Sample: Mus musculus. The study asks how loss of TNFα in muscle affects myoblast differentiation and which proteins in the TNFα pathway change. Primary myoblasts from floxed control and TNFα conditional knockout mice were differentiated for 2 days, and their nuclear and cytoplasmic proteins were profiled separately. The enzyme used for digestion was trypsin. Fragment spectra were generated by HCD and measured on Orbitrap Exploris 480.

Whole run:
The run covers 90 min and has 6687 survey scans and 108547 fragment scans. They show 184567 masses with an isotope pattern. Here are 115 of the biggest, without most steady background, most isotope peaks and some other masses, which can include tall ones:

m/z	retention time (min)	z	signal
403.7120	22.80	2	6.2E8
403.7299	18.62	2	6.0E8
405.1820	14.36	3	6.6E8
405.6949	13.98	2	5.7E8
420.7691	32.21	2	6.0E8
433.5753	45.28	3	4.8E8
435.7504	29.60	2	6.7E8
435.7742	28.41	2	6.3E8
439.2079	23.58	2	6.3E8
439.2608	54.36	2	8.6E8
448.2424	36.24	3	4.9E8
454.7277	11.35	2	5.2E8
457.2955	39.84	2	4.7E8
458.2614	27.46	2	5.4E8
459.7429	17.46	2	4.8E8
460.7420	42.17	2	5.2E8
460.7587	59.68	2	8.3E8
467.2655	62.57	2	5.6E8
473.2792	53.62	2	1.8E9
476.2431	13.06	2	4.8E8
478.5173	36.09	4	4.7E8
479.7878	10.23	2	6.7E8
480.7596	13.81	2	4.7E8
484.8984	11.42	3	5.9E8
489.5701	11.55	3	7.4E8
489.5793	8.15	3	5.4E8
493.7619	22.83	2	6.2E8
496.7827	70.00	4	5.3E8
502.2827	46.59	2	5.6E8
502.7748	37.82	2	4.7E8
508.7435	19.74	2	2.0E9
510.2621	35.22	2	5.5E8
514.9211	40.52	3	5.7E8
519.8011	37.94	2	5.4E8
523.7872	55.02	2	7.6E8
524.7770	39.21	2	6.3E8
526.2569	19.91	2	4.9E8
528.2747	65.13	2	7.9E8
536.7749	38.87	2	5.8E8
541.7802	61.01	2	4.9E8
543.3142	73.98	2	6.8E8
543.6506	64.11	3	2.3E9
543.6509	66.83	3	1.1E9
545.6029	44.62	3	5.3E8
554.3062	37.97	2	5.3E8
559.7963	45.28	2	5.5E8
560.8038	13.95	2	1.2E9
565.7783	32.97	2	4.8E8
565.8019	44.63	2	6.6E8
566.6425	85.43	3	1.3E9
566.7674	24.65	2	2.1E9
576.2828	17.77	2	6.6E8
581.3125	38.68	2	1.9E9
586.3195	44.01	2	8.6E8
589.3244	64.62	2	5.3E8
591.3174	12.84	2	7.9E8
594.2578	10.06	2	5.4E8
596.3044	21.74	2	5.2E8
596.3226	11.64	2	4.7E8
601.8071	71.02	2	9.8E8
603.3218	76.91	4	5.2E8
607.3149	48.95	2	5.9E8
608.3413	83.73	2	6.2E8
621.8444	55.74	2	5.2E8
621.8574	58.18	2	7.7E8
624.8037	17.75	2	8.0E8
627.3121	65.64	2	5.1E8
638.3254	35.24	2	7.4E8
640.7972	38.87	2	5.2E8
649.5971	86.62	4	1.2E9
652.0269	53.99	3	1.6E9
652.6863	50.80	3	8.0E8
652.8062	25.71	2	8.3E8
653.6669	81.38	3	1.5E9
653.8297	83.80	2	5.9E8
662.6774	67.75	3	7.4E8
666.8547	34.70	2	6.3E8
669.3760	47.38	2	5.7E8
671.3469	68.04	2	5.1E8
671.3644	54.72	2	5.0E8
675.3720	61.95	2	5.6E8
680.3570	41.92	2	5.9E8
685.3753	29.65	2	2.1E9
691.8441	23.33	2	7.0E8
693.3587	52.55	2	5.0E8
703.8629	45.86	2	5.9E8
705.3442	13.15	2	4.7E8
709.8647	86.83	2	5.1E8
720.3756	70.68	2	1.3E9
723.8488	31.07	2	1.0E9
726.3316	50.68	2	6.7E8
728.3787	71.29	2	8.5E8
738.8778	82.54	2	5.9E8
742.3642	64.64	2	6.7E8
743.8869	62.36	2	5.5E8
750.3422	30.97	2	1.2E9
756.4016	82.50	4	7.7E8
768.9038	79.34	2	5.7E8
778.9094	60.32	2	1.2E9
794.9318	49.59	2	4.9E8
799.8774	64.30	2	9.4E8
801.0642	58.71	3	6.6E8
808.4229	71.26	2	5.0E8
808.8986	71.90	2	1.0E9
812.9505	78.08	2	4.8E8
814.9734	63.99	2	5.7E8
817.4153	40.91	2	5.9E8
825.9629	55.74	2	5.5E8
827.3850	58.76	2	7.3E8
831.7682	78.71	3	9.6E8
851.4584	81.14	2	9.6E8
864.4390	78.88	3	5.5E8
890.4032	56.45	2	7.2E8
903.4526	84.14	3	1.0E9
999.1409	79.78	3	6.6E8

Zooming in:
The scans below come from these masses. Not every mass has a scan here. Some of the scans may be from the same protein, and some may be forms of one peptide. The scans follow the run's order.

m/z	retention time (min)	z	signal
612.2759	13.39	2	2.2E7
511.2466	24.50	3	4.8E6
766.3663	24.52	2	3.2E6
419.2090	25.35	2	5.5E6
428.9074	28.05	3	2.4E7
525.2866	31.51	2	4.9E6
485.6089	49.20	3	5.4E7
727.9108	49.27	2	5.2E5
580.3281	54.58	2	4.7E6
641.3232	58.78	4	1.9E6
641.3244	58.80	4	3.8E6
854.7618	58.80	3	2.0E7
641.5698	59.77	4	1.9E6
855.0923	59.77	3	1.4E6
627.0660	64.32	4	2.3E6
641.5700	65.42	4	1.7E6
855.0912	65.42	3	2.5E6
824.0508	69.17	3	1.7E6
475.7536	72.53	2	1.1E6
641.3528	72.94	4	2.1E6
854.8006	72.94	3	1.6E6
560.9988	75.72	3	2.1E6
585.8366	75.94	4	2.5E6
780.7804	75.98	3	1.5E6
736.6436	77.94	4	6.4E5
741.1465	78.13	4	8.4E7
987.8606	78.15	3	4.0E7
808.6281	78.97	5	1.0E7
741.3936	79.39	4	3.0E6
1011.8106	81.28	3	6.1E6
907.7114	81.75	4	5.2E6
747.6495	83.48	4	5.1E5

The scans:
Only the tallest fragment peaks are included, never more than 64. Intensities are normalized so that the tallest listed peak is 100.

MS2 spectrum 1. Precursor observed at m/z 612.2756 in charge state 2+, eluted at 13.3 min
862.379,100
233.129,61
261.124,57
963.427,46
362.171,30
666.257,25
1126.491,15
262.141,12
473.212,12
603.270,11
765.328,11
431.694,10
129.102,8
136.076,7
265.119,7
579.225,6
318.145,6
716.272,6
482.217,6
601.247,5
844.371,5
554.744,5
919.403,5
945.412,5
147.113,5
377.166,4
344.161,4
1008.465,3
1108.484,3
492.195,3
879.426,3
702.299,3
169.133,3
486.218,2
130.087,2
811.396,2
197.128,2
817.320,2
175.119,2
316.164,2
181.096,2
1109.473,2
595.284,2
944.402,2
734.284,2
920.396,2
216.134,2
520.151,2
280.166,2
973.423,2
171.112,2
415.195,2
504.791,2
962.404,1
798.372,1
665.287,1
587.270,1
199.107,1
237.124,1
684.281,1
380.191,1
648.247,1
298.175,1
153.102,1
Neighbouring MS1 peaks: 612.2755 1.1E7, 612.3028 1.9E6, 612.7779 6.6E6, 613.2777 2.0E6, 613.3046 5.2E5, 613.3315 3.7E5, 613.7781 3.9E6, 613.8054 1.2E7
Peak annotations: y1-H2O = 129.102 | y1-NH3 = 130.087 | imm(Y) = 136.076 | y1 = 147.113 | int PV-CO = 169.133 | int TP-CO = 171.112 | int TP-H2O = 181.096 | int PV = 197.128 | int TP = 199.107 | a2 = 233.129 | int YT-CO = 237.124 | b2 = 261.124 | y2 = 262.141 | int YT = 265.119 | int TPV-H2O = 280.166 | int TPV = 298.175 | b3-H2O = 344.161 | b3 = 362.171 | y3 = 377.166 | y8++ = 431.694 | y9-H2O++ = 473.212 | y9++ = 482.217 | int PVSSD = 486.218 | y4 = 492.195 | y10-H2O++ = 554.744 | y5 = 579.225 | int PVSSDD = 601.247 | p-H2O++ = 603.270 | y6-H2O = 648.247 | y6 = 666.257 | y7 = 765.328 | y8-H2O = 844.371 | y8 = 862.379 | b9-H2O = 944.402 | y9-H2O = 945.412 | b9 = 962.404 | y9 = 963.427 | y10-H2O = 1108.484 | y10-NH3 = 1109.473 | y10 = 1126.491
ID: PYTPVSSDDDK
Probability: 0.99
From: NADH-cytochrome b5 reductase 3 (Cyb5r3, Q9DCN2)

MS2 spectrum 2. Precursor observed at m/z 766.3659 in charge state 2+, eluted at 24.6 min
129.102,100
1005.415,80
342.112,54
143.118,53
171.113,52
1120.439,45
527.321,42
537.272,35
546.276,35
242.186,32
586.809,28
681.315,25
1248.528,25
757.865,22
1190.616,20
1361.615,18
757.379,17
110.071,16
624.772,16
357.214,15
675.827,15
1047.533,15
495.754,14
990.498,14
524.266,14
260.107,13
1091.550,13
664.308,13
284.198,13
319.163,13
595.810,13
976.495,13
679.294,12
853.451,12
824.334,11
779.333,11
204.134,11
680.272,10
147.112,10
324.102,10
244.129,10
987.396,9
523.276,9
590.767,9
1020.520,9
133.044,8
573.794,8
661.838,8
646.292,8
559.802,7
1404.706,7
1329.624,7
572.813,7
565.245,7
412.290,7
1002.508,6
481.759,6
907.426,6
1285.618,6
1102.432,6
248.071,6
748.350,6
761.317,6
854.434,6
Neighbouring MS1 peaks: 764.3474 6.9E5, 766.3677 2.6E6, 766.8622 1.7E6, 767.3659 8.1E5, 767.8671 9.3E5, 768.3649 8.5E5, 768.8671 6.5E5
Peak annotations: imm(H) = 110.071 | imm(C(cam)) = 133.044 | a2 = 143.118 | b2 = 171.113 | int LK = 242.186 | int KD = 244.129 | int VC(+57.02) = 260.107 | b3 = 284.198 | y2-H2O = 324.102 | y2 = 342.112 | int LKD = 357.214 | b4 = 412.290 | b9++ = 495.754 | b5 = 527.321 | b10-H2O++ = 537.272 | b10++ = 546.276 | b11-H2O++ = 586.809 | b11++ = 595.810 | y10++ = 624.772 | int PNDHTV = 664.308 | b12++ = 675.827 | y5 = 679.294 | y11++ = 681.315 | p-NH3++ = 757.865 | b8 = 853.451 | y8-H2O = 987.396 | b9 = 990.498 | y8 = 1005.415 | b10 = 1091.550 | y9-H2O = 1102.432 | y9 = 1120.439 | b11 = 1190.616 | y10 = 1248.528 | y11 = 1361.615
ID: AVLKDPNDHTVC(+57.02)Y
Probability: 0.99
From: NADH-cytochrome b5 reductase 3 (Cyb5r3, Q9DCN2)

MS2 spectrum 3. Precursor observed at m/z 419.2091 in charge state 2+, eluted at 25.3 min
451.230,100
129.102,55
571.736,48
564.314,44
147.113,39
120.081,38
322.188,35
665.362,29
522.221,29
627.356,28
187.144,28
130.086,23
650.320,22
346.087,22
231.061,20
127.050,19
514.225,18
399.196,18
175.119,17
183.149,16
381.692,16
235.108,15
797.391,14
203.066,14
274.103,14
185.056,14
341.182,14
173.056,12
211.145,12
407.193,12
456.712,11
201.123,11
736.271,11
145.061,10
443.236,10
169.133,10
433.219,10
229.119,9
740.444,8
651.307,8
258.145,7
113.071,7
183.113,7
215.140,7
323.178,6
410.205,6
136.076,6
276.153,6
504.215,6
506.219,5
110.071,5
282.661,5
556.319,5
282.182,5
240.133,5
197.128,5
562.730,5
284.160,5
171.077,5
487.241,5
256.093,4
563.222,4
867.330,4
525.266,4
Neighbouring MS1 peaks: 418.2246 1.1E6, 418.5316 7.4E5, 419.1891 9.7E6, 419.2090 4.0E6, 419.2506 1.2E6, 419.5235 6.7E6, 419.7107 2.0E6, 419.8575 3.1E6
Peak annotations: imm(F) = 120.081 | a2 = 145.061 | b2 = 173.056 | y1 = 175.119 | b3-H2O = 256.093 | b3 = 274.103 | y4++ = 282.661 | y2 = 322.188 | y6-H2O++ = 381.692 | p-H2O++ = 410.205 | y3-H2O = 433.219 | y3 = 451.230 | y4 = 564.314 | y5 = 665.362
ID: GDTIEFR
Probability: 0.98
From: NADH-cytochrome b5 reductase 3 (Cyb5r3, Q9DCN2)

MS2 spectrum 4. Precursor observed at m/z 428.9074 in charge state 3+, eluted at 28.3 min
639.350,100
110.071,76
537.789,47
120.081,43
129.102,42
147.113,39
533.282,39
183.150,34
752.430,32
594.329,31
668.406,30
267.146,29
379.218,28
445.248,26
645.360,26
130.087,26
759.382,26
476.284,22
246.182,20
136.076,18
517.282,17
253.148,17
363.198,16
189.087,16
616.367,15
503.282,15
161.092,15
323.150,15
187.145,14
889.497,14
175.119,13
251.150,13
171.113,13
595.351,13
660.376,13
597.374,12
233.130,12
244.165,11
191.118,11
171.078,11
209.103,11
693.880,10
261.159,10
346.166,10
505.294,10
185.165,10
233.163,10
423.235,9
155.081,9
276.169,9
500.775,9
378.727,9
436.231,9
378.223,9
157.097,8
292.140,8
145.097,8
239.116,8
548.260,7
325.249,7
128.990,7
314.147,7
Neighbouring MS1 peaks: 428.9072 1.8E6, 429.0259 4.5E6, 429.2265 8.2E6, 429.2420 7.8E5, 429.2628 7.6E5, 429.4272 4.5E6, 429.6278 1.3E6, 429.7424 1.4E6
Peak annotations: imm(H) = 110.071 | imm(Y) = 136.076 | int ST-CO = 161.092 | int ST-H2O = 171.078 | int IG = 171.113 | y1 = 175.119 | a2 = 183.150 | int ST = 189.087 | int HI = 251.150 | b5++ = 267.146 | y2 = 276.169 | y3 = 363.198 | p-NH3+++ = 423.235 | int IGQH = 436.231 | y7++ = 445.248 | y4 = 476.284 | b5 = 533.282 | y9++ = 537.789 | y10++ = 594.329 | y5 = 639.350 | y6 = 752.430 | y7 = 889.497
ID: PIGQHIYLSTR
Probability: 0.99
From: NADH-cytochrome b5 reductase 3 (Cyb5r3, Q9DCN2)

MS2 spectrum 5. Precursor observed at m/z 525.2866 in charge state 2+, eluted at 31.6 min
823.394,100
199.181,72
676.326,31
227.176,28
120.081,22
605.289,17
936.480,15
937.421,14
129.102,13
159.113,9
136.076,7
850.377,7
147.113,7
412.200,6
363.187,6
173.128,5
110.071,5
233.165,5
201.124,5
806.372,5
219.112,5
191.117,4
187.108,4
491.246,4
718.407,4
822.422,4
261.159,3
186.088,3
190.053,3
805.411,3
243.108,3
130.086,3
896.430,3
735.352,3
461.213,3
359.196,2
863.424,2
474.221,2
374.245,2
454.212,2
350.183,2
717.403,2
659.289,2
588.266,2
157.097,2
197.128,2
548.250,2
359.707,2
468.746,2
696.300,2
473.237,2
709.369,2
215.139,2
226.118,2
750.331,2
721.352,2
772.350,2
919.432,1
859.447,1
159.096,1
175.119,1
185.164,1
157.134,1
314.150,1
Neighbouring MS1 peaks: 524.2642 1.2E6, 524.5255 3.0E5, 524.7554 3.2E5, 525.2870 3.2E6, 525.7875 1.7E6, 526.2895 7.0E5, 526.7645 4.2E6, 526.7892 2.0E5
Peak annotations: imm(F) = 120.081 | y1-H2O = 129.102 | y1-NH3 = 130.086 | y1 = 147.113 | int AN = 186.088 | int FA-CO = 191.117 | a2 = 199.181 | int FA = 219.112 | b2 = 227.176 | int LF-CO = 233.165 | int NQ = 243.108 | int LF = 261.159 | y3 = 363.187 | b3 = 374.245 | y7++ = 412.200 | int FANQ = 461.213 | y8++ = 468.746 | y4-H2O = 473.237 | y4-NH3 = 474.221 | y4 = 491.246 | y5-NH3 = 588.266 | y5 = 605.289 | y6 = 676.326 | y7-NH3 = 806.372 | y7 = 823.394 | y8 = 936.480
ID: LLFANQSEK
Probability: 0.99
From: NADH-cytochrome b5 reductase 3 (Cyb5r3, Q9DCN2)

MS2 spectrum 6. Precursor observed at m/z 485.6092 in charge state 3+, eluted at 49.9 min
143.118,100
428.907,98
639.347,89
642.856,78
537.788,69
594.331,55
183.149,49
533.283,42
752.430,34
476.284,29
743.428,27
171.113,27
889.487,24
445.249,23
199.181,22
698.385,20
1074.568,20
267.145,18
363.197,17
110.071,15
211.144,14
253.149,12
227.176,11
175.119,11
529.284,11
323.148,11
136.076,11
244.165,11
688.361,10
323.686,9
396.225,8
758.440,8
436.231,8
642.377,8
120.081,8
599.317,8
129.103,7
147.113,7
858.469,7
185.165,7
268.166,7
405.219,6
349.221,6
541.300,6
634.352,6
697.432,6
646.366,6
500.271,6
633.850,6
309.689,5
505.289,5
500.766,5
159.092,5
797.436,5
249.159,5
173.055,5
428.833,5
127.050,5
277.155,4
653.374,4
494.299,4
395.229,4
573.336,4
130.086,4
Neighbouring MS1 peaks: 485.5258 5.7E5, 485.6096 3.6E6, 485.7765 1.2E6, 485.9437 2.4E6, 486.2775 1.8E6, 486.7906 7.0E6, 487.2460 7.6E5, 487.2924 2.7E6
Against scan 4, the neutral mass is about 170.11 Da heavier. Recurring here: that scan's y3, y4, y5, y6, y7, y7++, y9++ and y10++.
Peak annotations: imm(H) = 110.071 | imm(Y) = 136.076 | a2 = 143.118 | b2 = 171.113 | y1 = 175.119 | int LP-CO = 183.149 | int LP = 211.144 | int IY-CO = 249.159 | b3 = 268.166 | int IY = 277.155 | int GQH = 323.148 | y3 = 363.197 | int PIGQ = 396.225 | y11+++ = 428.907 | int IGQH = 436.231 | y7++ = 445.249 | y4 = 476.284 | y8-H2O++ = 500.271 | y8-NH3++ = 500.766 | int PIGQH = 533.283 | y9++ = 537.788 | y10++ = 594.331 | y11-H2O++ = 633.850 | y11-H2O++ 13C = 634.352 | y5 = 639.347 | y11++ = 642.856 | int PIGQHI = 646.366 | y6 = 752.430 | y7 = 889.487 | y9 = 1074.568
ID: GLPIGQHIYLSTR
Probability: 0.99
From: NADH-cytochrome b5 reductase 3 (Cyb5r3, Q9DCN2)

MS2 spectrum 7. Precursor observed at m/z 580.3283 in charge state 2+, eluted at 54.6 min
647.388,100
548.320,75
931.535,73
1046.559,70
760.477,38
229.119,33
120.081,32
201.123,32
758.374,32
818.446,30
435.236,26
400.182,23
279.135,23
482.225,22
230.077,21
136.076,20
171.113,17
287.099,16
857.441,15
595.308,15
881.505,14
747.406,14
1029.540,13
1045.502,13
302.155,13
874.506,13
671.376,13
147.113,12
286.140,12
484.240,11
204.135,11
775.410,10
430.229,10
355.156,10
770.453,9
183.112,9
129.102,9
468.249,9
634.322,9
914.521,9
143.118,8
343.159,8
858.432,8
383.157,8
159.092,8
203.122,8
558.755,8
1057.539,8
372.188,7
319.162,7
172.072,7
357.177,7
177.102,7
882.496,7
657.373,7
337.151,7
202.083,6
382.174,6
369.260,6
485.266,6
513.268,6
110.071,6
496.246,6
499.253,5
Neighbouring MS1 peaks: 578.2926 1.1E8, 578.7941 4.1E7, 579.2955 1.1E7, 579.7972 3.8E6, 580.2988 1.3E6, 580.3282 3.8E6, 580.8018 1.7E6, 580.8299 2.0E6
Peak annotations: imm(Y) = 136.076 | int GN = 172.072 | a2 = 201.123 | b2 = 229.119 | y2 = 279.135 | b3 = 286.140 | int DGN = 287.099 | int VIR = 369.260 | a4 = 372.188 | b4-H2O = 382.174 | b4-NH3 = 383.157 | b4 = 400.182 | y3 = 435.236 | b5-NH3 = 496.246 | b5 = 513.268 | y4 = 548.320 | b6-NH3 = 595.308 | y5 = 647.388 | y6 = 760.477 | y7 = 874.506 | y8-NH3 = 914.521 | y8 = 931.535 | y9-NH3 = 1029.540 | y9 = 1046.559
ID: IDGNLVIRPY
Probability: 0.99
From: NADH-cytochrome b5 reductase 3 (Cyb5r3, Q9DCN2)

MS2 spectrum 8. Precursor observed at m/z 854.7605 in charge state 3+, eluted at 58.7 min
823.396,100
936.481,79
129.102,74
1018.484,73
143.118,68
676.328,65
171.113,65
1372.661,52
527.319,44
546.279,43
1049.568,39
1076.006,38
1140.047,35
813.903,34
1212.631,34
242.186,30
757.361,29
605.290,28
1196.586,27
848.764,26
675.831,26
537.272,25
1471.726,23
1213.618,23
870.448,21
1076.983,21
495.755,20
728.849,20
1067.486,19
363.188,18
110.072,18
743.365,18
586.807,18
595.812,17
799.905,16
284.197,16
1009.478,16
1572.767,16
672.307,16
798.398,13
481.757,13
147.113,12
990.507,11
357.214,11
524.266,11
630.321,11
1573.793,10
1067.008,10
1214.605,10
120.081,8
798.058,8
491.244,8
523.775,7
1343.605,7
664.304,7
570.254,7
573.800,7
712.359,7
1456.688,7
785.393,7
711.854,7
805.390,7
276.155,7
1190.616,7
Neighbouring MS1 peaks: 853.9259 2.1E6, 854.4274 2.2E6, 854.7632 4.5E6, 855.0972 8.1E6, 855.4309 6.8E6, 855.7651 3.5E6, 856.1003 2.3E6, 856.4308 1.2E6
Compared with scan 2, this peptide measures about 1030.54 Da heavier. The peaks in common include that scan's b3, b5, b9, b9++, b10++, b11, b11++ and b12++. Shifted by that mass, divided by the ion's charge: that scan's y2 to 1372.661 (y11 here), y10++ to 1140.047 (y19++ here), y11++ to 1196.586 (y20++ here).
Peak annotations: imm(H) = 110.072 | imm(F) = 120.081 | y1-H2O = 129.102 | a2 = 143.118 | y1 = 147.113 | b2 = 171.113 | int LK = 242.186 | y2 = 276.155 | b3 = 284.197 | int LKD = 357.214 | y3 = 363.188 | y4 = 491.244 | b9++ = 495.755 | b5 = 527.319 | b10-H2O++ = 537.272 | b10++ = 546.279 | b11-H2O++ = 586.807 | b11++ = 595.812 | y5 = 605.290 | int PNDHTV = 664.304 | b12++ = 675.831 | y6 = 676.328 | b13++ = 757.361 | y20+++ = 798.058 | y20+++ 13C = 798.398 | y7-H2O = 805.390 | b14++ = 813.903 | y7 = 823.396 | p-H2O+++ = 848.764 | b15++ = 870.448 | y8 = 936.481 | b9 = 990.507 | y17-H2O++ = 1009.478 | y17++ = 1018.484 | y9 = 1049.568 | y18-NH3++ = 1067.486 | y18++ = 1076.006 | y19++ = 1140.047 | b11 = 1190.616 | y20++ = 1196.586 | y10 = 1212.631 | y11 = 1372.661 | y12 = 1471.726 | y13 = 1572.767
ID: AVLKDPNDHTVC(+57.02)YLLFANQSEK
Probability: 0.99
From: NADH-cytochrome b5 reductase 3 (Cyb5r3, Q9DCN2)

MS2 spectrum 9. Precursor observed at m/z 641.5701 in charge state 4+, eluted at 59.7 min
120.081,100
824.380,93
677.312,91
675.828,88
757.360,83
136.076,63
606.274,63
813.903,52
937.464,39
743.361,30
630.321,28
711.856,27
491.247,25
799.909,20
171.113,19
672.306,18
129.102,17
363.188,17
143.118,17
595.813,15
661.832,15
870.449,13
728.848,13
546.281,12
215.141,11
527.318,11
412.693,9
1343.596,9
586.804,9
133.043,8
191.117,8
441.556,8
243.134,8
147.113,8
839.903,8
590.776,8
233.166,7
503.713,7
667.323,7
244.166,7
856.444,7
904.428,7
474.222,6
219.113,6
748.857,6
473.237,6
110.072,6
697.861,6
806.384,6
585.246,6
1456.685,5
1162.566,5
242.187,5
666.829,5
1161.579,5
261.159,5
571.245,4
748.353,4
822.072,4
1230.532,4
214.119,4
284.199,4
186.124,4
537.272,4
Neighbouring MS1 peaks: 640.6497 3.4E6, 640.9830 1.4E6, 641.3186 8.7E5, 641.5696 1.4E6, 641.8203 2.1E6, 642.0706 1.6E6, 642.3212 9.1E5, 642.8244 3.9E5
Relative to scan 8, the neutral mass is about 0.99 Da heavier. Recurring here: that scan's b11++, b12++, b13++, b14++, b15++, y1, y3 and y4. Moved by the same mass: that scan's y5 to 606.274, y6 to 677.312, y7 to 824.380, y8 to 937.464.
Peak annotations: imm(H) = 110.072 | imm(F) = 120.081 | y1-H2O = 129.102 | imm(C(cam)) = 133.043 | imm(Y) = 136.076 | a2 = 143.118 | y1 = 147.113 | b2 = 171.113 | int FA-CO = 191.117 | int FA = 219.113 | int LF-CO = 233.166 | int LK = 242.187 | int LF = 261.159 | b3 = 284.199 | y3 = 363.188 | y7++ = 412.693 | y4-H2O = 473.237 | y4-NH3 = 474.222 | y4 = 491.247 | b5 = 527.318 | b10-H2O++ = 537.272 | b10++ = 546.281 | b11-H2O++ = 586.804 | b11++ = 595.813 | y5 = 606.274 | b12-H2O++ = 666.829 | b12++ = 675.828 | y6 = 677.312 | b13-H2O++ = 748.353 | b13-H2O++ 13C = 748.857 | b13++ = 757.360 | b21+++ = 806.384 | b14++ = 813.903 | y7 = 824.380 | b15++ = 870.449 | y15-H2O++ = 904.428 | y8 = 937.464
ID: AVLKDPNDHTVC(+57.02)YLLFAN(+0.98)QSEK
Probability: 0.99
From: NADH-cytochrome b5 reductase 3 (Cyb5r3, Q9DCN2)

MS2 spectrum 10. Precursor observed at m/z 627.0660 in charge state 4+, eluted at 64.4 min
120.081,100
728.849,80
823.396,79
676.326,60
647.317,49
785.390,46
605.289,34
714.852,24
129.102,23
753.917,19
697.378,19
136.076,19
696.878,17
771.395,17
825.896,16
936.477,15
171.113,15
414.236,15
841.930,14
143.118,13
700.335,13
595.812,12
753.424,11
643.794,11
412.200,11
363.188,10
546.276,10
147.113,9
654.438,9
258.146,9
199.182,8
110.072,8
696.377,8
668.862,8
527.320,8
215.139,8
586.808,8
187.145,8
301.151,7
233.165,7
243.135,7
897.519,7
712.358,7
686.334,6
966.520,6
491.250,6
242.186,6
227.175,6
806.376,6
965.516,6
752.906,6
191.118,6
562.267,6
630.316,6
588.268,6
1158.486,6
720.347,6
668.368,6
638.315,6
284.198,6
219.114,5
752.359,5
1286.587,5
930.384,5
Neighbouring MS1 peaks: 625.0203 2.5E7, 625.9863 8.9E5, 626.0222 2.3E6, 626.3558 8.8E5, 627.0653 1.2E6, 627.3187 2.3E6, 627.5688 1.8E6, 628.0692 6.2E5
Relative to scan 8, this peptide measures about 57.02 Da lighter. Shared peaks include that scan's b11++, y1, y3, y4, y5, y6, y7 and y8. Shifted by that mass, divided by the ion's charge: scan 8's b12++ to 647.317, b13++ to 728.849, b14++ to 785.390, b15++ to 841.930.
Peak annotations: imm(H) = 110.072 | imm(F) = 120.081 | y1-H2O = 129.102 | imm(Y) = 136.076 | a2 = 143.118 | y1 = 147.113 | b2 = 171.113 | int FA-CO = 191.118 | int LL-CO = 199.182 | int FA = 219.114 | int LL = 227.175 | int LK = 242.186 | y2-H2O = 258.146 | b3 = 284.198 | y3 = 363.188 | y7++ = 412.200 | y4 = 491.250 | b5 = 527.320 | b10++ = 546.276 | b11-H2O++ = 586.808 | y5-NH3 = 588.268 | b11++ = 595.812 | y5 = 605.289 | b12-H2O++ = 638.315 | b12++ = 647.317 | y6 = 676.326 | b13++ = 728.849 | b14++ = 785.390 | y7-NH3 = 806.376 | y7 = 823.396 | b15++ = 841.930 | y8 = 936.477
ID: AVLKDPNDHTVCYLLFANQSEK
Probability: 0.99
From: NADH-cytochrome b5 reductase 3 (Cyb5r3, Q9DCN2)

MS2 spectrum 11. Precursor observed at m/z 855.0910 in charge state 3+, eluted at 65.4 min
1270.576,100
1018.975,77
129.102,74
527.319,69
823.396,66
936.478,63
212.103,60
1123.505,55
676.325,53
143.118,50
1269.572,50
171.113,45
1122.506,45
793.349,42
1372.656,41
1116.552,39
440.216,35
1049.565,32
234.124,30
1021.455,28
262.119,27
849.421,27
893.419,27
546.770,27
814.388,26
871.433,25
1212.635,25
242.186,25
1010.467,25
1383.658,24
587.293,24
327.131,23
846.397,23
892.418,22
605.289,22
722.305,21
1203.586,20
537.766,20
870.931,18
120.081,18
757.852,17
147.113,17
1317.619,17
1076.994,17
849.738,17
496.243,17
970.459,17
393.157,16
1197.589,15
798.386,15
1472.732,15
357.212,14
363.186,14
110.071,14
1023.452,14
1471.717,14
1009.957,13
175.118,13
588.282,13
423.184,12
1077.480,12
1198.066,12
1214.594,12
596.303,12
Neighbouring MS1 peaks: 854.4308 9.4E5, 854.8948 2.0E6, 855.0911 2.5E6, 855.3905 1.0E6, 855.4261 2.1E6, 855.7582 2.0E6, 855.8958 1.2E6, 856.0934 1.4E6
Same neutral mass as scan 9, at another charge, but 6 min later. A modification may sit on another residue here, which would move the fragments between the two sites. Recurring here: that scan's b2, b5, y1 and y3.
Peak annotations: imm(H) = 110.071 | imm(F) = 120.081 | y1-H2O = 129.102 | a2 = 143.118 | y1 = 147.113 | b2 = 171.113 | int LK = 242.186 | int LKD = 357.212 | y3 = 363.186 | b9++ = 496.243 | b5 = 527.319 | b10-H2O++ = 537.766 | b10++ = 546.770 | b11-H2O++ = 587.293 | b11++ = 596.303 | y5 = 605.289 | y6 = 676.325 | b13++ = 757.852 | y20+++ = 798.386 | b14++ = 814.388 | y7 = 823.396 | p-NH3+++ = 849.421 | b15++ = 870.931 | b15++ 13C = 871.433 | y8 = 936.478 | y16++ = 970.459 | y17-H2O++ = 1009.957 | y17-NH3++ = 1010.467 | y17++ = 1018.975 | y9 = 1049.565 | y10 = 1212.635 | y11 = 1372.656 | y12 = 1471.717 | y12 13C = 1472.732
ID: AVLKDPN(+0.98)DHTVC(+57.02)YLLFANQSEK
Probability: 0.95
From: NADH-cytochrome b5 reductase 3 (Cyb5r3, Q9DCN2)

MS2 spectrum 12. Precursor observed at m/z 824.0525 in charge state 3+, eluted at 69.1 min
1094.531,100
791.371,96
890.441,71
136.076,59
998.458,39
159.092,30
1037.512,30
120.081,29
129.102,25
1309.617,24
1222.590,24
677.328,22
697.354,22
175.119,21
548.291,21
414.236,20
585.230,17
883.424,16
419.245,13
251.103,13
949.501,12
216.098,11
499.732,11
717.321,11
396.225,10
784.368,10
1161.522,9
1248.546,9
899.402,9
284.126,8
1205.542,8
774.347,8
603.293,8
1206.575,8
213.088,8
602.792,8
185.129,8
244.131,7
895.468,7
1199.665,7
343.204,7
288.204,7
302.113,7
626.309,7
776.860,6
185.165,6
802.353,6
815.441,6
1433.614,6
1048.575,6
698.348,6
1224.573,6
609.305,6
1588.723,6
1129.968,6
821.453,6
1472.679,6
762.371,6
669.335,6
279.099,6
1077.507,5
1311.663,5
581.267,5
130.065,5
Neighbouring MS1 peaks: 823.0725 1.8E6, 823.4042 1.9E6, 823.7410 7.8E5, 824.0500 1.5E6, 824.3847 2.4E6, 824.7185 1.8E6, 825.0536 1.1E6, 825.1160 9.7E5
Peak annotations: imm(F) = 120.081 | imm(Y) = 136.076 | imm(W) = 159.092 | y1 = 175.119 | int PD = 213.088 | int SQ = 216.098 | int DK = 244.131 | int YS = 251.103 | int DY = 279.099 | int APD = 284.126 | y2 = 288.204 | int WD = 302.113 | b4-H2O = 396.225 | b4 = 414.236 | y3 = 419.245 | b9++ = 499.732 | y4 = 548.291 | b10++ = 581.267 | int PDAWD = 585.230 | y10-H2O++ = 602.792 | y10-NH3++ = 603.293 | b6 = 626.309 | y5 = 677.328 | b7 = 697.354 | b13++ = 717.321 | y6-NH3 = 774.347 | y6 = 791.371 | b8 = 883.424 | y7 = 890.441 | b9 = 998.458 | y8 = 1037.512 | y9-NH3 = 1077.507 | y9 = 1094.531 | b10 = 1161.522 | y10 = 1222.590 | b11 = 1248.546 | y11 = 1309.617 | y12 = 1472.679
ID: VDKAPDAWDYSQGFVNEEMIR
Probability: 0.99
From: NADH-cytochrome b5 reductase 3 (Cyb5r3, Q9DCN2)

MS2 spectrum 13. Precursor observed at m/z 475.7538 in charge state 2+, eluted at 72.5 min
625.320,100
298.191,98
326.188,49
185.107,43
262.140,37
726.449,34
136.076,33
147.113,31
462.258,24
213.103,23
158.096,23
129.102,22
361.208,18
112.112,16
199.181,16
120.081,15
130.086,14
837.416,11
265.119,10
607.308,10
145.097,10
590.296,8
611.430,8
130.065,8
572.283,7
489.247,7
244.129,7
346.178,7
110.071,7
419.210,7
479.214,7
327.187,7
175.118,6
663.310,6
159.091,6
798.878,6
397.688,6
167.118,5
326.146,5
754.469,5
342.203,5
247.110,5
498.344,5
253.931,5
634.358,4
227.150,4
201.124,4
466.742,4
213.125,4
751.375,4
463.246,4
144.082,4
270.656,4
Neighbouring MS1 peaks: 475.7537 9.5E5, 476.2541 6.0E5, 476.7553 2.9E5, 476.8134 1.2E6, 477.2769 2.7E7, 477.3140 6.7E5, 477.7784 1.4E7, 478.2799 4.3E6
Peak annotations: none
ID: unassigned

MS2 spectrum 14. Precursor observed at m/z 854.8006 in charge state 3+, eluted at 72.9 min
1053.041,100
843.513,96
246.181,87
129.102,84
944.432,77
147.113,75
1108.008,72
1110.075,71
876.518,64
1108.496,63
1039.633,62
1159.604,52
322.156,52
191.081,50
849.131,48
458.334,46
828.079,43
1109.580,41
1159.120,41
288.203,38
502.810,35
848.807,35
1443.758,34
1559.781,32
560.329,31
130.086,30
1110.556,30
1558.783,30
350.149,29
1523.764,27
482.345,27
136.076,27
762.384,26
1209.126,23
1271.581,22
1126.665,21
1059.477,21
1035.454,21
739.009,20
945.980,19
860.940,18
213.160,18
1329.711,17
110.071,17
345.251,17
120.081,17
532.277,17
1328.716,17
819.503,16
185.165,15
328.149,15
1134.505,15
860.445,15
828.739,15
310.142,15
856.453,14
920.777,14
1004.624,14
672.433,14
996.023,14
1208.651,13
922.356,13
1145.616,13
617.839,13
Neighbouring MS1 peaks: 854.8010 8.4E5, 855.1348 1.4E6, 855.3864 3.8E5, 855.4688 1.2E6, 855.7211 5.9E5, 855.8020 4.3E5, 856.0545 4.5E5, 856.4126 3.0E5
Peak annotations: imm(F) = 120.081 | y1-H2O = 129.102 | y1-NH3 = 130.086 | imm(Y) = 136.076 | y1 = 147.113 | a2 = 185.165 | b2 = 213.160 | y2 = 246.181 | y3 = 345.251 | y4 = 458.334 | b4 = 482.345 | y9++ = 502.810 | y10++ = 560.329 | y11++ = 617.839 | y6 = 672.433 | y14++ = 762.384 | y7 = 819.503 | b7 = 843.513 | p-H2O+++ = 848.807 | p-NH3+++ = 849.131 | y16++ = 860.445 | y16++ 13C = 860.940 | y8 = 876.518 | b17++ = 945.980 | y9 = 1004.624 | b9 = 1039.633 | b19++ = 1053.041 | b20++ = 1109.580 | y20-H2O++ = 1110.075 | y20-NH3++ = 1110.556 | b10 = 1126.665 | b21++ = 1159.120 | b22++ = 1208.651 | b12 = 1328.716 | b12 13C = 1329.711 | b13 = 1443.758 | y14 = 1523.764 | b14 = 1558.783 | b14 13C = 1559.781
ID: LVIRPYTPVSSDDDKGFVDLVVK
Probability: 0.99
From: NADH-cytochrome b5 reductase 3 (Cyb5r3, Q9DCN2)

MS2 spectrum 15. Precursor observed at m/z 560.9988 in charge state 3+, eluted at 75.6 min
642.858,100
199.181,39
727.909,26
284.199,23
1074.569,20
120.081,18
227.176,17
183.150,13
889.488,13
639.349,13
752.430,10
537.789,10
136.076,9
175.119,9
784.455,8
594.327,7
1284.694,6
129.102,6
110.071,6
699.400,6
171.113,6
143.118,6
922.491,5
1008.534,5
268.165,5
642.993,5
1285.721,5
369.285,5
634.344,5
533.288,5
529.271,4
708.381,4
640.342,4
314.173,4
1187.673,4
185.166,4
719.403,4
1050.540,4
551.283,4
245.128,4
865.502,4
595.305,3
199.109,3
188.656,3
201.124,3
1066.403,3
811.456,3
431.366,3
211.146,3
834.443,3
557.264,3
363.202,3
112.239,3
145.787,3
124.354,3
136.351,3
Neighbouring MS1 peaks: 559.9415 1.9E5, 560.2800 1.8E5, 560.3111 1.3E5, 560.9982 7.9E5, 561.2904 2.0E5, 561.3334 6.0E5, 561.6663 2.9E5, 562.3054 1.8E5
Relative to scan 6, this peptide measures about 226.17 Da heavier. Recurring here: scan 6's y3, y5, y6, y7, y9, y9++, y10++ and y11++.
Peak annotations: imm(H) = 110.071 | imm(Y) = 136.076 | int LG-CO = 143.118 | int LG = 171.113 | y1 = 175.119 | int LP-CO = 183.150 | a2 = 199.181 | int LS = 201.124 | int LP = 211.146 | b2 = 227.176 | int GLP = 268.165 | b3 = 284.199 | y3 = 363.202 | y9-NH3++ = 529.271 | int PIGQH = 533.288 | y9++ = 537.789 | y10++ = 594.327 | y11-NH3++ = 634.344 | y5 = 639.349 | y11++ = 642.858 | y12++ = 699.400 | y13-NH3++ = 719.403 | y13++ = 727.909 | y6 = 752.430 | y14++ = 784.455 | y7 = 889.488 | y9 = 1074.569 | y11 = 1284.694
ID: ILGLPIGQHIYLSTR
Probability: 0.99
From: NADH-cytochrome b5 reductase 3 (Cyb5r3, Q9DCN2)

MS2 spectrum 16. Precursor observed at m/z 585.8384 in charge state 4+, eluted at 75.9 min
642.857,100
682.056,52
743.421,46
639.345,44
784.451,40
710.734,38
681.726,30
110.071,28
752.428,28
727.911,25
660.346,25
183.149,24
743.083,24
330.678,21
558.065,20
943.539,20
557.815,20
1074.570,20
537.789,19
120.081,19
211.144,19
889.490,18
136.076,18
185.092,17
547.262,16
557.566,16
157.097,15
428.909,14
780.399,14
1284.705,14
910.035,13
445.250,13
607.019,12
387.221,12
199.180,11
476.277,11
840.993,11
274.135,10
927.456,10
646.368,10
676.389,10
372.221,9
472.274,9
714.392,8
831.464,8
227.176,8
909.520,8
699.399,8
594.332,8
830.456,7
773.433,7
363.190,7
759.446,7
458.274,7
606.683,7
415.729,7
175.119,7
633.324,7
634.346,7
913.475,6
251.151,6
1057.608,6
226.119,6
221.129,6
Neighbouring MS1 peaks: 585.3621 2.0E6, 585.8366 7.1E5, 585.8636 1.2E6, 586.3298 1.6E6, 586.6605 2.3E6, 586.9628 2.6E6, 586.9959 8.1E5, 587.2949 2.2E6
Relative to scan 15, this peptide measures about 659.35 Da heavier. Recurring here: scan 15's y9, y9++, y10++, y11, y11++, y12++, y13++ and y14++. Moved by the same mass: that scan's b3 to 943.539 (b9 here).
Peak annotations: imm(H) = 110.071 | imm(Y) = 136.076 | int PS-CO = 157.097 | y1 = 175.119 | a2 = 183.149 | int PS = 185.092 | int IL-CO = 199.180 | b2 = 211.144 | int PQ = 226.119 | int IL = 227.176 | int HI = 251.151 | b6++ = 330.678 | b7++ = 387.221 | y11+++ = 428.909 | y7++ = 445.250 | y4-H2O = 458.274 | b9++ = 472.274 | y4 = 476.277 | y9++ = 537.789 | int PSPQH = 547.262 | y20++++ = 557.566 | y20++++ 13C = 557.815 | y20++++ 13C2 = 558.065 | y10++ = 594.332 | y16+++ = 606.683 | y16+++ 13C = 607.019 | y11-NH3++ = 634.346 | y5 = 639.345 | y11++ = 642.857 | int PQHILG = 646.368 | b6 = 660.346 | y18+++ = 681.726 | y18+++ 13C = 682.056 | y12++ = 699.399 | y19+++ = 710.734 | y13++ = 727.911 | y20+++ = 743.083 | y20+++ 13C = 743.421 | y6 = 752.428 | b7 = 773.433 | y14++ = 784.451 | y15++ = 840.993 | y7 = 889.490 | y16++ = 909.520 | b9 = 943.539 | y9 = 1074.570 | y11 = 1284.705
ID: LPSPQHILGLPIGQHIYLSTR
Probability: 0.99
From: NADH-cytochrome b5 reductase 3 (Cyb5r3, Q9DCN2)

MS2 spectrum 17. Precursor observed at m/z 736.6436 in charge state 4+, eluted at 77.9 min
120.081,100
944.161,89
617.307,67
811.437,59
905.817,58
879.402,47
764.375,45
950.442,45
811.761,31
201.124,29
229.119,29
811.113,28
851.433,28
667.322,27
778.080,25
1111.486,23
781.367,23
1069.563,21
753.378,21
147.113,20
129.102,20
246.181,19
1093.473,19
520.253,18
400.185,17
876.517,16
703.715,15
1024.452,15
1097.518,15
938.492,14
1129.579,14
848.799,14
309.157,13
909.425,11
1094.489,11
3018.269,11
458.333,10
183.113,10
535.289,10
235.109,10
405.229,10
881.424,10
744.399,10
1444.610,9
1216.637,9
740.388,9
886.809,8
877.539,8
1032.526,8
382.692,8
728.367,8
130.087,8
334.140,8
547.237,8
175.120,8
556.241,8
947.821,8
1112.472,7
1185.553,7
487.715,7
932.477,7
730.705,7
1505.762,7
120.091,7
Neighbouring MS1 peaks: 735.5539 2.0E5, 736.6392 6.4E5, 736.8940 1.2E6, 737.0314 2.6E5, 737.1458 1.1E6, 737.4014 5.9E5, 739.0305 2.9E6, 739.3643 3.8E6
Peak annotations: imm(F) = 120.081 | y1-H2O = 129.102 | y1-NH3 = 130.087 | y1 = 147.113 | a2 = 201.124 | b2 = 229.119 | y2 = 246.181 | b4 = 400.185 | y4 = 458.333 | y20+++ = 740.388 | y14++ = 753.378 | y21+++ = 778.080 | y22+++ = 811.113 | y23+++ = 848.799 | y16++ = 851.433 | y8 = 876.517 | y24+++ = 886.809 | y25+++ = 905.817 | y26+++ = 944.161 | y14 = 1505.762
ID: IDGNLVIRPYTPVS(-18.01)SDDDKGFVDLVVK
Probability: 0.20
Not ruled out: IDGNLVIRPYTPVSS(-18.01)DDDKGFVDLVVK, 0.20; IDGNLVIRPYTPVSSD(-18.01)DDKGFVDLVVK, 0.20; IDGNLVIRPYTPVSSDD(-18.01)DKGFVDLVVK, 0.15
From: NADH-cytochrome b5 reductase 3 (Cyb5r3, Q9DCN2), if the peptide is right

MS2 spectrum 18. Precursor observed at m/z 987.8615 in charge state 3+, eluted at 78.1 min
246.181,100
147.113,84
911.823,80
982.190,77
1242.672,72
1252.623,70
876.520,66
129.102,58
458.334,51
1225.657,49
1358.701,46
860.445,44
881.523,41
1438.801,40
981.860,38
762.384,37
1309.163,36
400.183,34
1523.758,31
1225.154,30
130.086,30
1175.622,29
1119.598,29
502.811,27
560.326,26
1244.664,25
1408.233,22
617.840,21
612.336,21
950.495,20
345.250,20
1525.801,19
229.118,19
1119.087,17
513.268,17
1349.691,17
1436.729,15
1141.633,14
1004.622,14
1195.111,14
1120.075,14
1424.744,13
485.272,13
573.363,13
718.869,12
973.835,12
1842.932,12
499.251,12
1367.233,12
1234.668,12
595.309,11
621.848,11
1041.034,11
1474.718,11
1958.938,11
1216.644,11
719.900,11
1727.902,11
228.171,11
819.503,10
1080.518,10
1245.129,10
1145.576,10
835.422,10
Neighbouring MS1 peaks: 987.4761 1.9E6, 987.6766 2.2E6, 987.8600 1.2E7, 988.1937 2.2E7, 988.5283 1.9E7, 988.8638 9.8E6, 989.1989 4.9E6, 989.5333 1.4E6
Relative to scan 14, this peptide measures about 399.18 Da heavier. The peaks in common include that scan's y8, y9, y9++, y10++, y11++, y14, y14++ and y16++. Shifted by that mass: that scan's b2 to 612.336 (b6 here), b4 to 881.523 (b8 here), b9 to 1438.801 (b13 here), b12 to 1727.902 (b16 here), b13 to 1842.932 (b17 here).
Peak annotations: y1-H2O = 129.102 | y1-NH3 = 130.086 | y1 = 147.113 | y2-H2O = 228.171 | b2 = 229.118 | y2 = 246.181 | y3 = 345.250 | b4 = 400.183 | y4 = 458.334 | a5 = 485.272 | y9++ = 502.811 | b5 = 513.268 | y10++ = 560.326 | y5 = 573.363 | b6-NH3 = 595.309 | b6 = 612.336 | y11++ = 617.840 | b11++ = 621.848 | y13++ = 718.869 | y14++ = 762.384 | y7 = 819.503 | y16++ = 860.445 | y8 = 876.520 | b8 = 881.523 | y25+++ = 911.823 | p-H2O+++ = 981.860 | p-NH3+++ = 982.190 | y9 = 1004.622 | y19++ = 1041.034 | y20++ = 1119.087 | b10 = 1141.633 | b21++ = 1145.576 | y21++ = 1175.622 | b22++ = 1195.111 | y22++ = 1225.154 | b11-NH3 = 1225.657 | y11 = 1234.668 | b23++ = 1252.623 | b24++ = 1309.163 | y12 = 1349.691 | b25++ = 1358.701 | y25++ = 1367.233 | b26++ = 1408.233 | y26++ = 1424.744 | y13 = 1436.729 | b13 = 1438.801 | y14 = 1523.758 | b16 = 1727.902 | b17 = 1842.932
ID: IDGNLVIRPYTPVSSDDDKGFVDLVVK
Probability: 0.99
From: NADH-cytochrome b5 reductase 3 (Cyb5r3, Q9DCN2)

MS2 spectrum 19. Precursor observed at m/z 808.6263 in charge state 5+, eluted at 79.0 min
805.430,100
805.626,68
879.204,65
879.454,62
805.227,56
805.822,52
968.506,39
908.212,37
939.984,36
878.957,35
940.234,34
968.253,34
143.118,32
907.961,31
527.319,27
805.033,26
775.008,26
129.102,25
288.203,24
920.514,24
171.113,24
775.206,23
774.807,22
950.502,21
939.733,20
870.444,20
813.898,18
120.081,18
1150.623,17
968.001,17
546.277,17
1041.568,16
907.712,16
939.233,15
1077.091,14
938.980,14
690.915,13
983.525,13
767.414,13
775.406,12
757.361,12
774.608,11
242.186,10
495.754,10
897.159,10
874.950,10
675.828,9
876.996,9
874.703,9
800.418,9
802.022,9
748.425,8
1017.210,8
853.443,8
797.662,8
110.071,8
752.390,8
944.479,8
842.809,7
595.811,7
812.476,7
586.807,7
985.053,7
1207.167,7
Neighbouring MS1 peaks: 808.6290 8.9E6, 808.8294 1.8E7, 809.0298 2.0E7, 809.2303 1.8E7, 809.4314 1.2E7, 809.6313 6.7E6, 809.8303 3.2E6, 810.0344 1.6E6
Against scan 8, the neutral mass is about 1476.84 Da heavier. Recurring here: scan 8's b2, b5, b9++, b11++, b12++, b13++, b14++ and b15++.
Peak annotations: imm(H) = 110.071 | imm(F) = 120.081 | a2 = 143.118 | b2 = 171.113 | y2 = 288.203 | b9++ = 495.754 | b5 = 527.319 | b11-H2O++ = 586.807 | b11++ = 595.811 | b12++ = 675.828 | y11++ = 690.915 | y12++ = 748.425 | b13++ = 757.361 | y19+++ = 767.414 | y32^5 = 774.608 | y32^5 13C = 774.807 | y32^5 13C2 = 775.008 | y32^5 13C3 = 775.206 | p-NH3^5 = 805.227 | p-NH3^5 13C = 805.430 | p-NH3^5 13C2 = 805.626 | p-NH3^5 13C3 = 805.822 | y13++ = 812.476 | b14++ = 813.898 | y21+++ = 842.809 | b8 = 853.443 | b15++ = 870.444 | y14++ = 876.996 | y22+++ = 897.159 | y15++ = 920.514 | y23+++ = 950.502 | y24+++ = 983.525 | y25+++ = 1017.210 | y8 = 1041.568 | y18++ = 1077.091 | y19++ = 1150.623 | y20++ = 1207.167
ID: AVLKDPNDHTVC(+57.02)YLLFANQSEKDILLRPELEELR
Probability: 0.99
From: NADH-cytochrome b5 reductase 3 (Cyb5r3, Q9DCN2)

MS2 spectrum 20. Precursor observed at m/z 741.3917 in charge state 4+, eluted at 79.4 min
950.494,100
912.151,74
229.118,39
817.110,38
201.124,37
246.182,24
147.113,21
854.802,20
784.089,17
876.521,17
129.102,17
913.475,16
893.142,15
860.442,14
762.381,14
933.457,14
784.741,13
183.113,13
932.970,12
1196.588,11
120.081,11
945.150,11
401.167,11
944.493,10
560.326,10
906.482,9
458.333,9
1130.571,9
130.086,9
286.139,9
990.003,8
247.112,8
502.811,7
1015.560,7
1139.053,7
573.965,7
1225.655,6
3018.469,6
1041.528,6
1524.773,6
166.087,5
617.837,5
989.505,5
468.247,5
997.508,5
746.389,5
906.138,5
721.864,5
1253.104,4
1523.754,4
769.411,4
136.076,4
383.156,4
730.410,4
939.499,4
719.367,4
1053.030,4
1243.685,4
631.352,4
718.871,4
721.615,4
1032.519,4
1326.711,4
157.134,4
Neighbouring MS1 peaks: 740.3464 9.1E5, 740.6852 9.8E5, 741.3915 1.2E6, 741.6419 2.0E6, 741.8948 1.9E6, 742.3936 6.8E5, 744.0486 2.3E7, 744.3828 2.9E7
Against scan 18, this peptide measures about 0.98 Da heavier. The peaks in common include that scan's y8, y9++, y10++, y11++, y13++, y14, y14++ and y16++. Moved by the same mass, divided by the ion's charge: scan 18's b4 to 401.167, b23++ to 1253.104, y25+++ to 912.151.
Peak annotations: imm(F) = 120.081 | y1-H2O = 129.102 | y1-NH3 = 130.086 | imm(Y) = 136.076 | y1 = 147.113 | a2 = 201.124 | b2 = 229.118 | y2 = 246.182 | b3 = 286.139 | b4-H2O = 383.156 | b4 = 401.167 | y4 = 458.333 | y9++ = 502.811 | y10++ = 560.326 | y16+++ = 573.965 | y11++ = 617.837 | y13++ = 718.871 | y13++ 13C = 719.367 | y20+++ = 746.389 | y14++ = 762.381 | y21+++ = 784.089 | y22+++ = 817.110 | y23+++ = 854.802 | y16++ = 860.442 | y8 = 876.521 | y24+++ = 893.142 | y25+++ = 912.151 | y26+++ = 950.494 | y19-NH3++ = 1032.519 | b11-H2O = 1225.655 | b11 = 1243.685 | b23++ = 1253.104 | y14 = 1523.754
ID: IDGN(+0.98)LVIRPYTPVSSDDDKGFVDLVVK
Probability: 0.98
From: NADH-cytochrome b5 reductase 3 (Cyb5r3, Q9DCN2)

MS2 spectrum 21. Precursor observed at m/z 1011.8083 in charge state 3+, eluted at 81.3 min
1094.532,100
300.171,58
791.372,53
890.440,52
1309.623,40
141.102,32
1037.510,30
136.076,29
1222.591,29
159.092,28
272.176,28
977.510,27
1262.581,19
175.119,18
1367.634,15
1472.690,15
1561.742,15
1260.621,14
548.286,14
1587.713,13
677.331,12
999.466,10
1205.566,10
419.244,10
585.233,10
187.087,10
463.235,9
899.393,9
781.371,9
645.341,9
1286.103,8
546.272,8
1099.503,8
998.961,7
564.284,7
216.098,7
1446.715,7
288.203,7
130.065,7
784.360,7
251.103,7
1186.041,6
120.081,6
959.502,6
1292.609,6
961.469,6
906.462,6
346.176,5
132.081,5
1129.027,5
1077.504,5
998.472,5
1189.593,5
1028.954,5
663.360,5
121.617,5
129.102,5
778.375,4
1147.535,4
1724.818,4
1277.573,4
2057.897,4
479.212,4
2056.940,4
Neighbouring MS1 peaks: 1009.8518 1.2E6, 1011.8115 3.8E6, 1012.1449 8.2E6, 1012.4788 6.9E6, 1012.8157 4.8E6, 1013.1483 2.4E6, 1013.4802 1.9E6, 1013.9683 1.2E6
Relative to scan 12, the neutral mass is about 563.27 Da heavier. Shared peaks include that scan's y5, y6, y7, y8, y9, y10, y11 and y12. Shifted by that mass: scan 12's b4 to 977.510 (b8 here), b6 to 1189.593 (b10 here), b7 to 1260.621 (b11 here), b8 to 1446.715 (b12 here), b9 to 1561.742 (b13 here).
Peak annotations: imm(F) = 120.081 | imm(Y) = 136.076 | imm(W) = 159.092 | y1 = 175.119 | int SQ = 216.098 | int YS = 251.103 | a2 = 272.176 | y2 = 288.203 | b2 = 300.171 | y3 = 419.244 | b3 = 463.235 | int YTVD = 479.212 | b4-H2O = 546.272 | y4 = 548.286 | b4 = 564.284 | int PDAWD = 585.233 | b5-H2O = 645.341 | y5 = 677.331 | b6 = 778.375 | b13++ = 781.371 | y6 = 791.372 | y7 = 890.440 | b8-H2O = 959.502 | b8 = 977.510 | b17++ = 998.961 | b17++ 13C = 999.466 | y17++ = 1028.954 | y8 = 1037.510 | y9-NH3 = 1077.504 | y9 = 1094.532 | y20++ = 1186.041 | b10 = 1189.593 | y10-NH3 = 1205.566 | y10 = 1222.591 | b11 = 1260.621 | y22-NH3++ = 1277.573 | y22++ = 1286.103 | y11-NH3 = 1292.609 | y11 = 1309.623 | y23++ = 1367.634 | b12 = 1446.715 | y12 = 1472.690 | b13 = 1561.742 | y13 = 1587.713
ID: LWYTVDKAPDAWDYSQGFVNEEMIR
Probability: 0.99
From: NADH-cytochrome b5 reductase 3 (Cyb5r3, Q9DCN2)

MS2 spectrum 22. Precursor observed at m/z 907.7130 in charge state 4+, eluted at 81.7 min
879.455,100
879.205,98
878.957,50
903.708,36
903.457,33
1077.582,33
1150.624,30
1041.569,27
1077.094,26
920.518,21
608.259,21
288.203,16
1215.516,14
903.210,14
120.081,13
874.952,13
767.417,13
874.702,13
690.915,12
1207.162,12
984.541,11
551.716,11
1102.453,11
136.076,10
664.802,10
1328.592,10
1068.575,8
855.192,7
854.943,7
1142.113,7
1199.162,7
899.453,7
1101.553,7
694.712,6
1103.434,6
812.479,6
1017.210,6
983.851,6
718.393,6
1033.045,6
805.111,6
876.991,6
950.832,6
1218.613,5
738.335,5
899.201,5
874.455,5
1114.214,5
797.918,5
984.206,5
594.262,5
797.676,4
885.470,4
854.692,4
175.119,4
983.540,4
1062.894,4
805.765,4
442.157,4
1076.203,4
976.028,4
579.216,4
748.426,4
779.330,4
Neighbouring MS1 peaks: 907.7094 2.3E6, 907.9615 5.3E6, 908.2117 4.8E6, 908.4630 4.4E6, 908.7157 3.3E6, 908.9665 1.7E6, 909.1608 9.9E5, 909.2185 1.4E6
Compared with scan 19, the neutral mass is about 411.27 Da lighter. The peaks in common include that scan's y13++, y14++, y15++, y18++, y19++, y19+++, y20++ and y25+++. Moved by the same mass, divided by the ion's charge: scan 19's b13++ to 551.716 (b9++ here), b14++ to 608.259 (b10++ here), b15++ to 664.802 (b11++ here).
Peak annotations: imm(F) = 120.081 | imm(Y) = 136.076 | y1 = 175.119 | y2 = 288.203 | b4 = 442.157 | b9++ = 551.716 | b5 = 579.216 | b10++ = 608.259 | b11++ = 664.802 | y11++ = 690.915 | y17+++ = 694.712 | y18+++ = 718.393 | b12++ = 738.335 | y12++ = 748.426 | y19+++ = 767.417 | b7 = 779.330 | y20+++ = 805.111 | y13++ = 812.479 | y28++++ = 854.692 | y28++++ 13C = 854.943 | y28++++ 13C2 = 855.192 | y14++ = 876.991 | y29++++ = 878.957 | y29++++ 13C = 879.205 | y29++++ 13C2 = 879.455 | y7 = 885.470 | p-H2O++++ = 903.210 | p-NH3++++ = 903.457 | p-NH3++++ 13C = 903.708 | y15++ = 920.518 | y16-NH3++ = 976.028 | y16++ = 984.541 | y25+++ = 1017.210 | y17-NH3++ = 1033.045 | y8 = 1041.569 | y26+++ = 1062.894 | y18-NH3++ = 1068.575 | y18++ = 1077.094 | b28+++ = 1114.214 | y19-NH3++ = 1142.113 | y19++ = 1150.624 | y20++ = 1207.162 | b10 = 1215.516 | b11 = 1328.592
ID: DPNDHTVC(+57.02)YLLFANQSEKDILLRPELEELR
Probability: 0.99
From: NADH-cytochrome b5 reductase 3 (Cyb5r3, Q9DCN2)

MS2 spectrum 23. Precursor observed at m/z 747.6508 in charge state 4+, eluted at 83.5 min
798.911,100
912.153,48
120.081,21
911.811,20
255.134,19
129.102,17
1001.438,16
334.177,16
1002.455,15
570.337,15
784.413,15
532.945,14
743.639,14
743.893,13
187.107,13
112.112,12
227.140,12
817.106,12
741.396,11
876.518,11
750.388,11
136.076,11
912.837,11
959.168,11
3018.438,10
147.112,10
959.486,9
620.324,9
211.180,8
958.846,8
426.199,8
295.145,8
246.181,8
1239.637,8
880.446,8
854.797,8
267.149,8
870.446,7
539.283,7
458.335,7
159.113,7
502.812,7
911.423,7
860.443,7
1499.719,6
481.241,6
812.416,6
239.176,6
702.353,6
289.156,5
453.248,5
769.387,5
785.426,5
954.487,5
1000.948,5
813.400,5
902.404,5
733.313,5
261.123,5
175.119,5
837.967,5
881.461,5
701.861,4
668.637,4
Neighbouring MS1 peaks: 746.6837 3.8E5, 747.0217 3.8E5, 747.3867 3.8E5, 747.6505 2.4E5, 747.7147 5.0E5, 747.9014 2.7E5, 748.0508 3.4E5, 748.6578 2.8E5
Peak annotations: a1 = 112.112 | imm(F) = 120.081 | y1-H2O = 129.102 | imm(Y) = 136.076 | y1 = 147.112 | a2 = 227.140 | y2 = 246.181 | b2 = 255.134 | b4 = 426.199 | y4 = 458.335 | y9++ = 502.812 | b5 = 539.283 | y22+++ = 817.106 | y23+++ = 854.797 | y16++ = 860.443 | y8 = 876.518 | y25+++ = 911.811 | y25+++ 13C = 912.153
ID: (+26.02)-IDGNLVIRPYTPVSSDDDKGFVDLVVK
Probability: 0.35
From: NADH-cytochrome b5 reductase 3 (Cyb5r3, Q9DCN2), if the peptide is right

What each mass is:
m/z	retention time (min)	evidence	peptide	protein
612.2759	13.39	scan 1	PYTPVSSDDDK	Cyb5r3
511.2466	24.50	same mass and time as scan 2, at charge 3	AVLKDPNDHTVC(+57.02)Y	Cyb5r3
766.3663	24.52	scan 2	AVLKDPNDHTVC(+57.02)Y	Cyb5r3
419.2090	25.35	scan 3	GDTIEFR	Cyb5r3
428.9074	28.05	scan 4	PIGQHIYLSTR	Cyb5r3
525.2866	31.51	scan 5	LLFANQSEK	Cyb5r3
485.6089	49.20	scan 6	GLPIGQHIYLSTR	Cyb5r3
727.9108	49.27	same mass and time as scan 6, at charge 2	GLPIGQHIYLSTR	Cyb5r3
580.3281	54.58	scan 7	IDGNLVIRPY	Cyb5r3
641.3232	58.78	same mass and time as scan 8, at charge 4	AVLKDPNDHTVC(+57.02)YLLFANQSEK	Cyb5r3
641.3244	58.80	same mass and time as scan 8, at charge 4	AVLKDPNDHTVC(+57.02)YLLFANQSEK	Cyb5r3
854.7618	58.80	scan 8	AVLKDPNDHTVC(+57.02)YLLFANQSEK	Cyb5r3
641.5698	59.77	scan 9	AVLKDPNDHTVC(+57.02)YLLFAN(+0.98)QSEK	Cyb5r3
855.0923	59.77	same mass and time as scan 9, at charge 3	AVLKDPNDHTVC(+57.02)YLLFAN(+0.98)QSEK	Cyb5r3
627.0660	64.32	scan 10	AVLKDPNDHTVCYLLFANQSEK	Cyb5r3
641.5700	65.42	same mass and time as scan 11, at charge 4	AVLKDPN(+0.98)DHTVC(+57.02)YLLFANQSEK	Cyb5r3
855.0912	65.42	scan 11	AVLKDPN(+0.98)DHTVC(+57.02)YLLFANQSEK	Cyb5r3
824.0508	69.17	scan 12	VDKAPDAWDYSQGFVNEEMIR	Cyb5r3
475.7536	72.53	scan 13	no label	-
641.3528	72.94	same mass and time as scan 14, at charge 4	LVIRPYTPVSSDDDKGFVDLVVK	Cyb5r3
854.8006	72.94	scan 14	LVIRPYTPVSSDDDKGFVDLVVK	Cyb5r3
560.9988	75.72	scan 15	ILGLPIGQHIYLSTR	Cyb5r3
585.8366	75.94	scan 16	LPSPQHILGLPIGQHIYLSTR	Cyb5r3
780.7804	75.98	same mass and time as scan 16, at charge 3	LPSPQHILGLPIGQHIYLSTR	Cyb5r3
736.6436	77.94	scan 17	IDGNLVIRPYTPVS(-18.01)SDDDKGFVDLVVK (only a guess)	Cyb5r3, if the peptide is right
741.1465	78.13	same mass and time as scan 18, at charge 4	IDGNLVIRPYTPVSSDDDKGFVDLVVK	Cyb5r3
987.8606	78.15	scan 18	IDGNLVIRPYTPVSSDDDKGFVDLVVK	Cyb5r3
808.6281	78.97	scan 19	AVLKDPNDHTVC(+57.02)YLLFANQSEKDILLRPELEELR	Cyb5r3
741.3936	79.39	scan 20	IDGN(+0.98)LVIRPYTPVSSDDDKGFVDLVVK	Cyb5r3
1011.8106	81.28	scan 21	LWYTVDKAPDAWDYSQGFVNEEMIR	Cyb5r3
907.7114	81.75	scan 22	DPNDHTVC(+57.02)YLLFANQSEKDILLRPELEELR	Cyb5r3
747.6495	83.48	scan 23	(+26.02)-IDGNLVIRPYTPVSSDDDKGFVDLVVK (only a guess)	Cyb5r3, if the peptide is right

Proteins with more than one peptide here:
- Scans 1, 2, 3, 4, 5, 6, 7, 8, 9, 10, 11, 12, 14, 15, 16, 18, 19, 20, 21 and 22: 16 peptides of NADH-cytochrome b5 reductase 3 (Cyb5r3, Q9DCN2). These scans cover residues 64-111, 137-143, 193-226 and 235-259 of its 301 residues. Scans 17 and 23 may belong here too.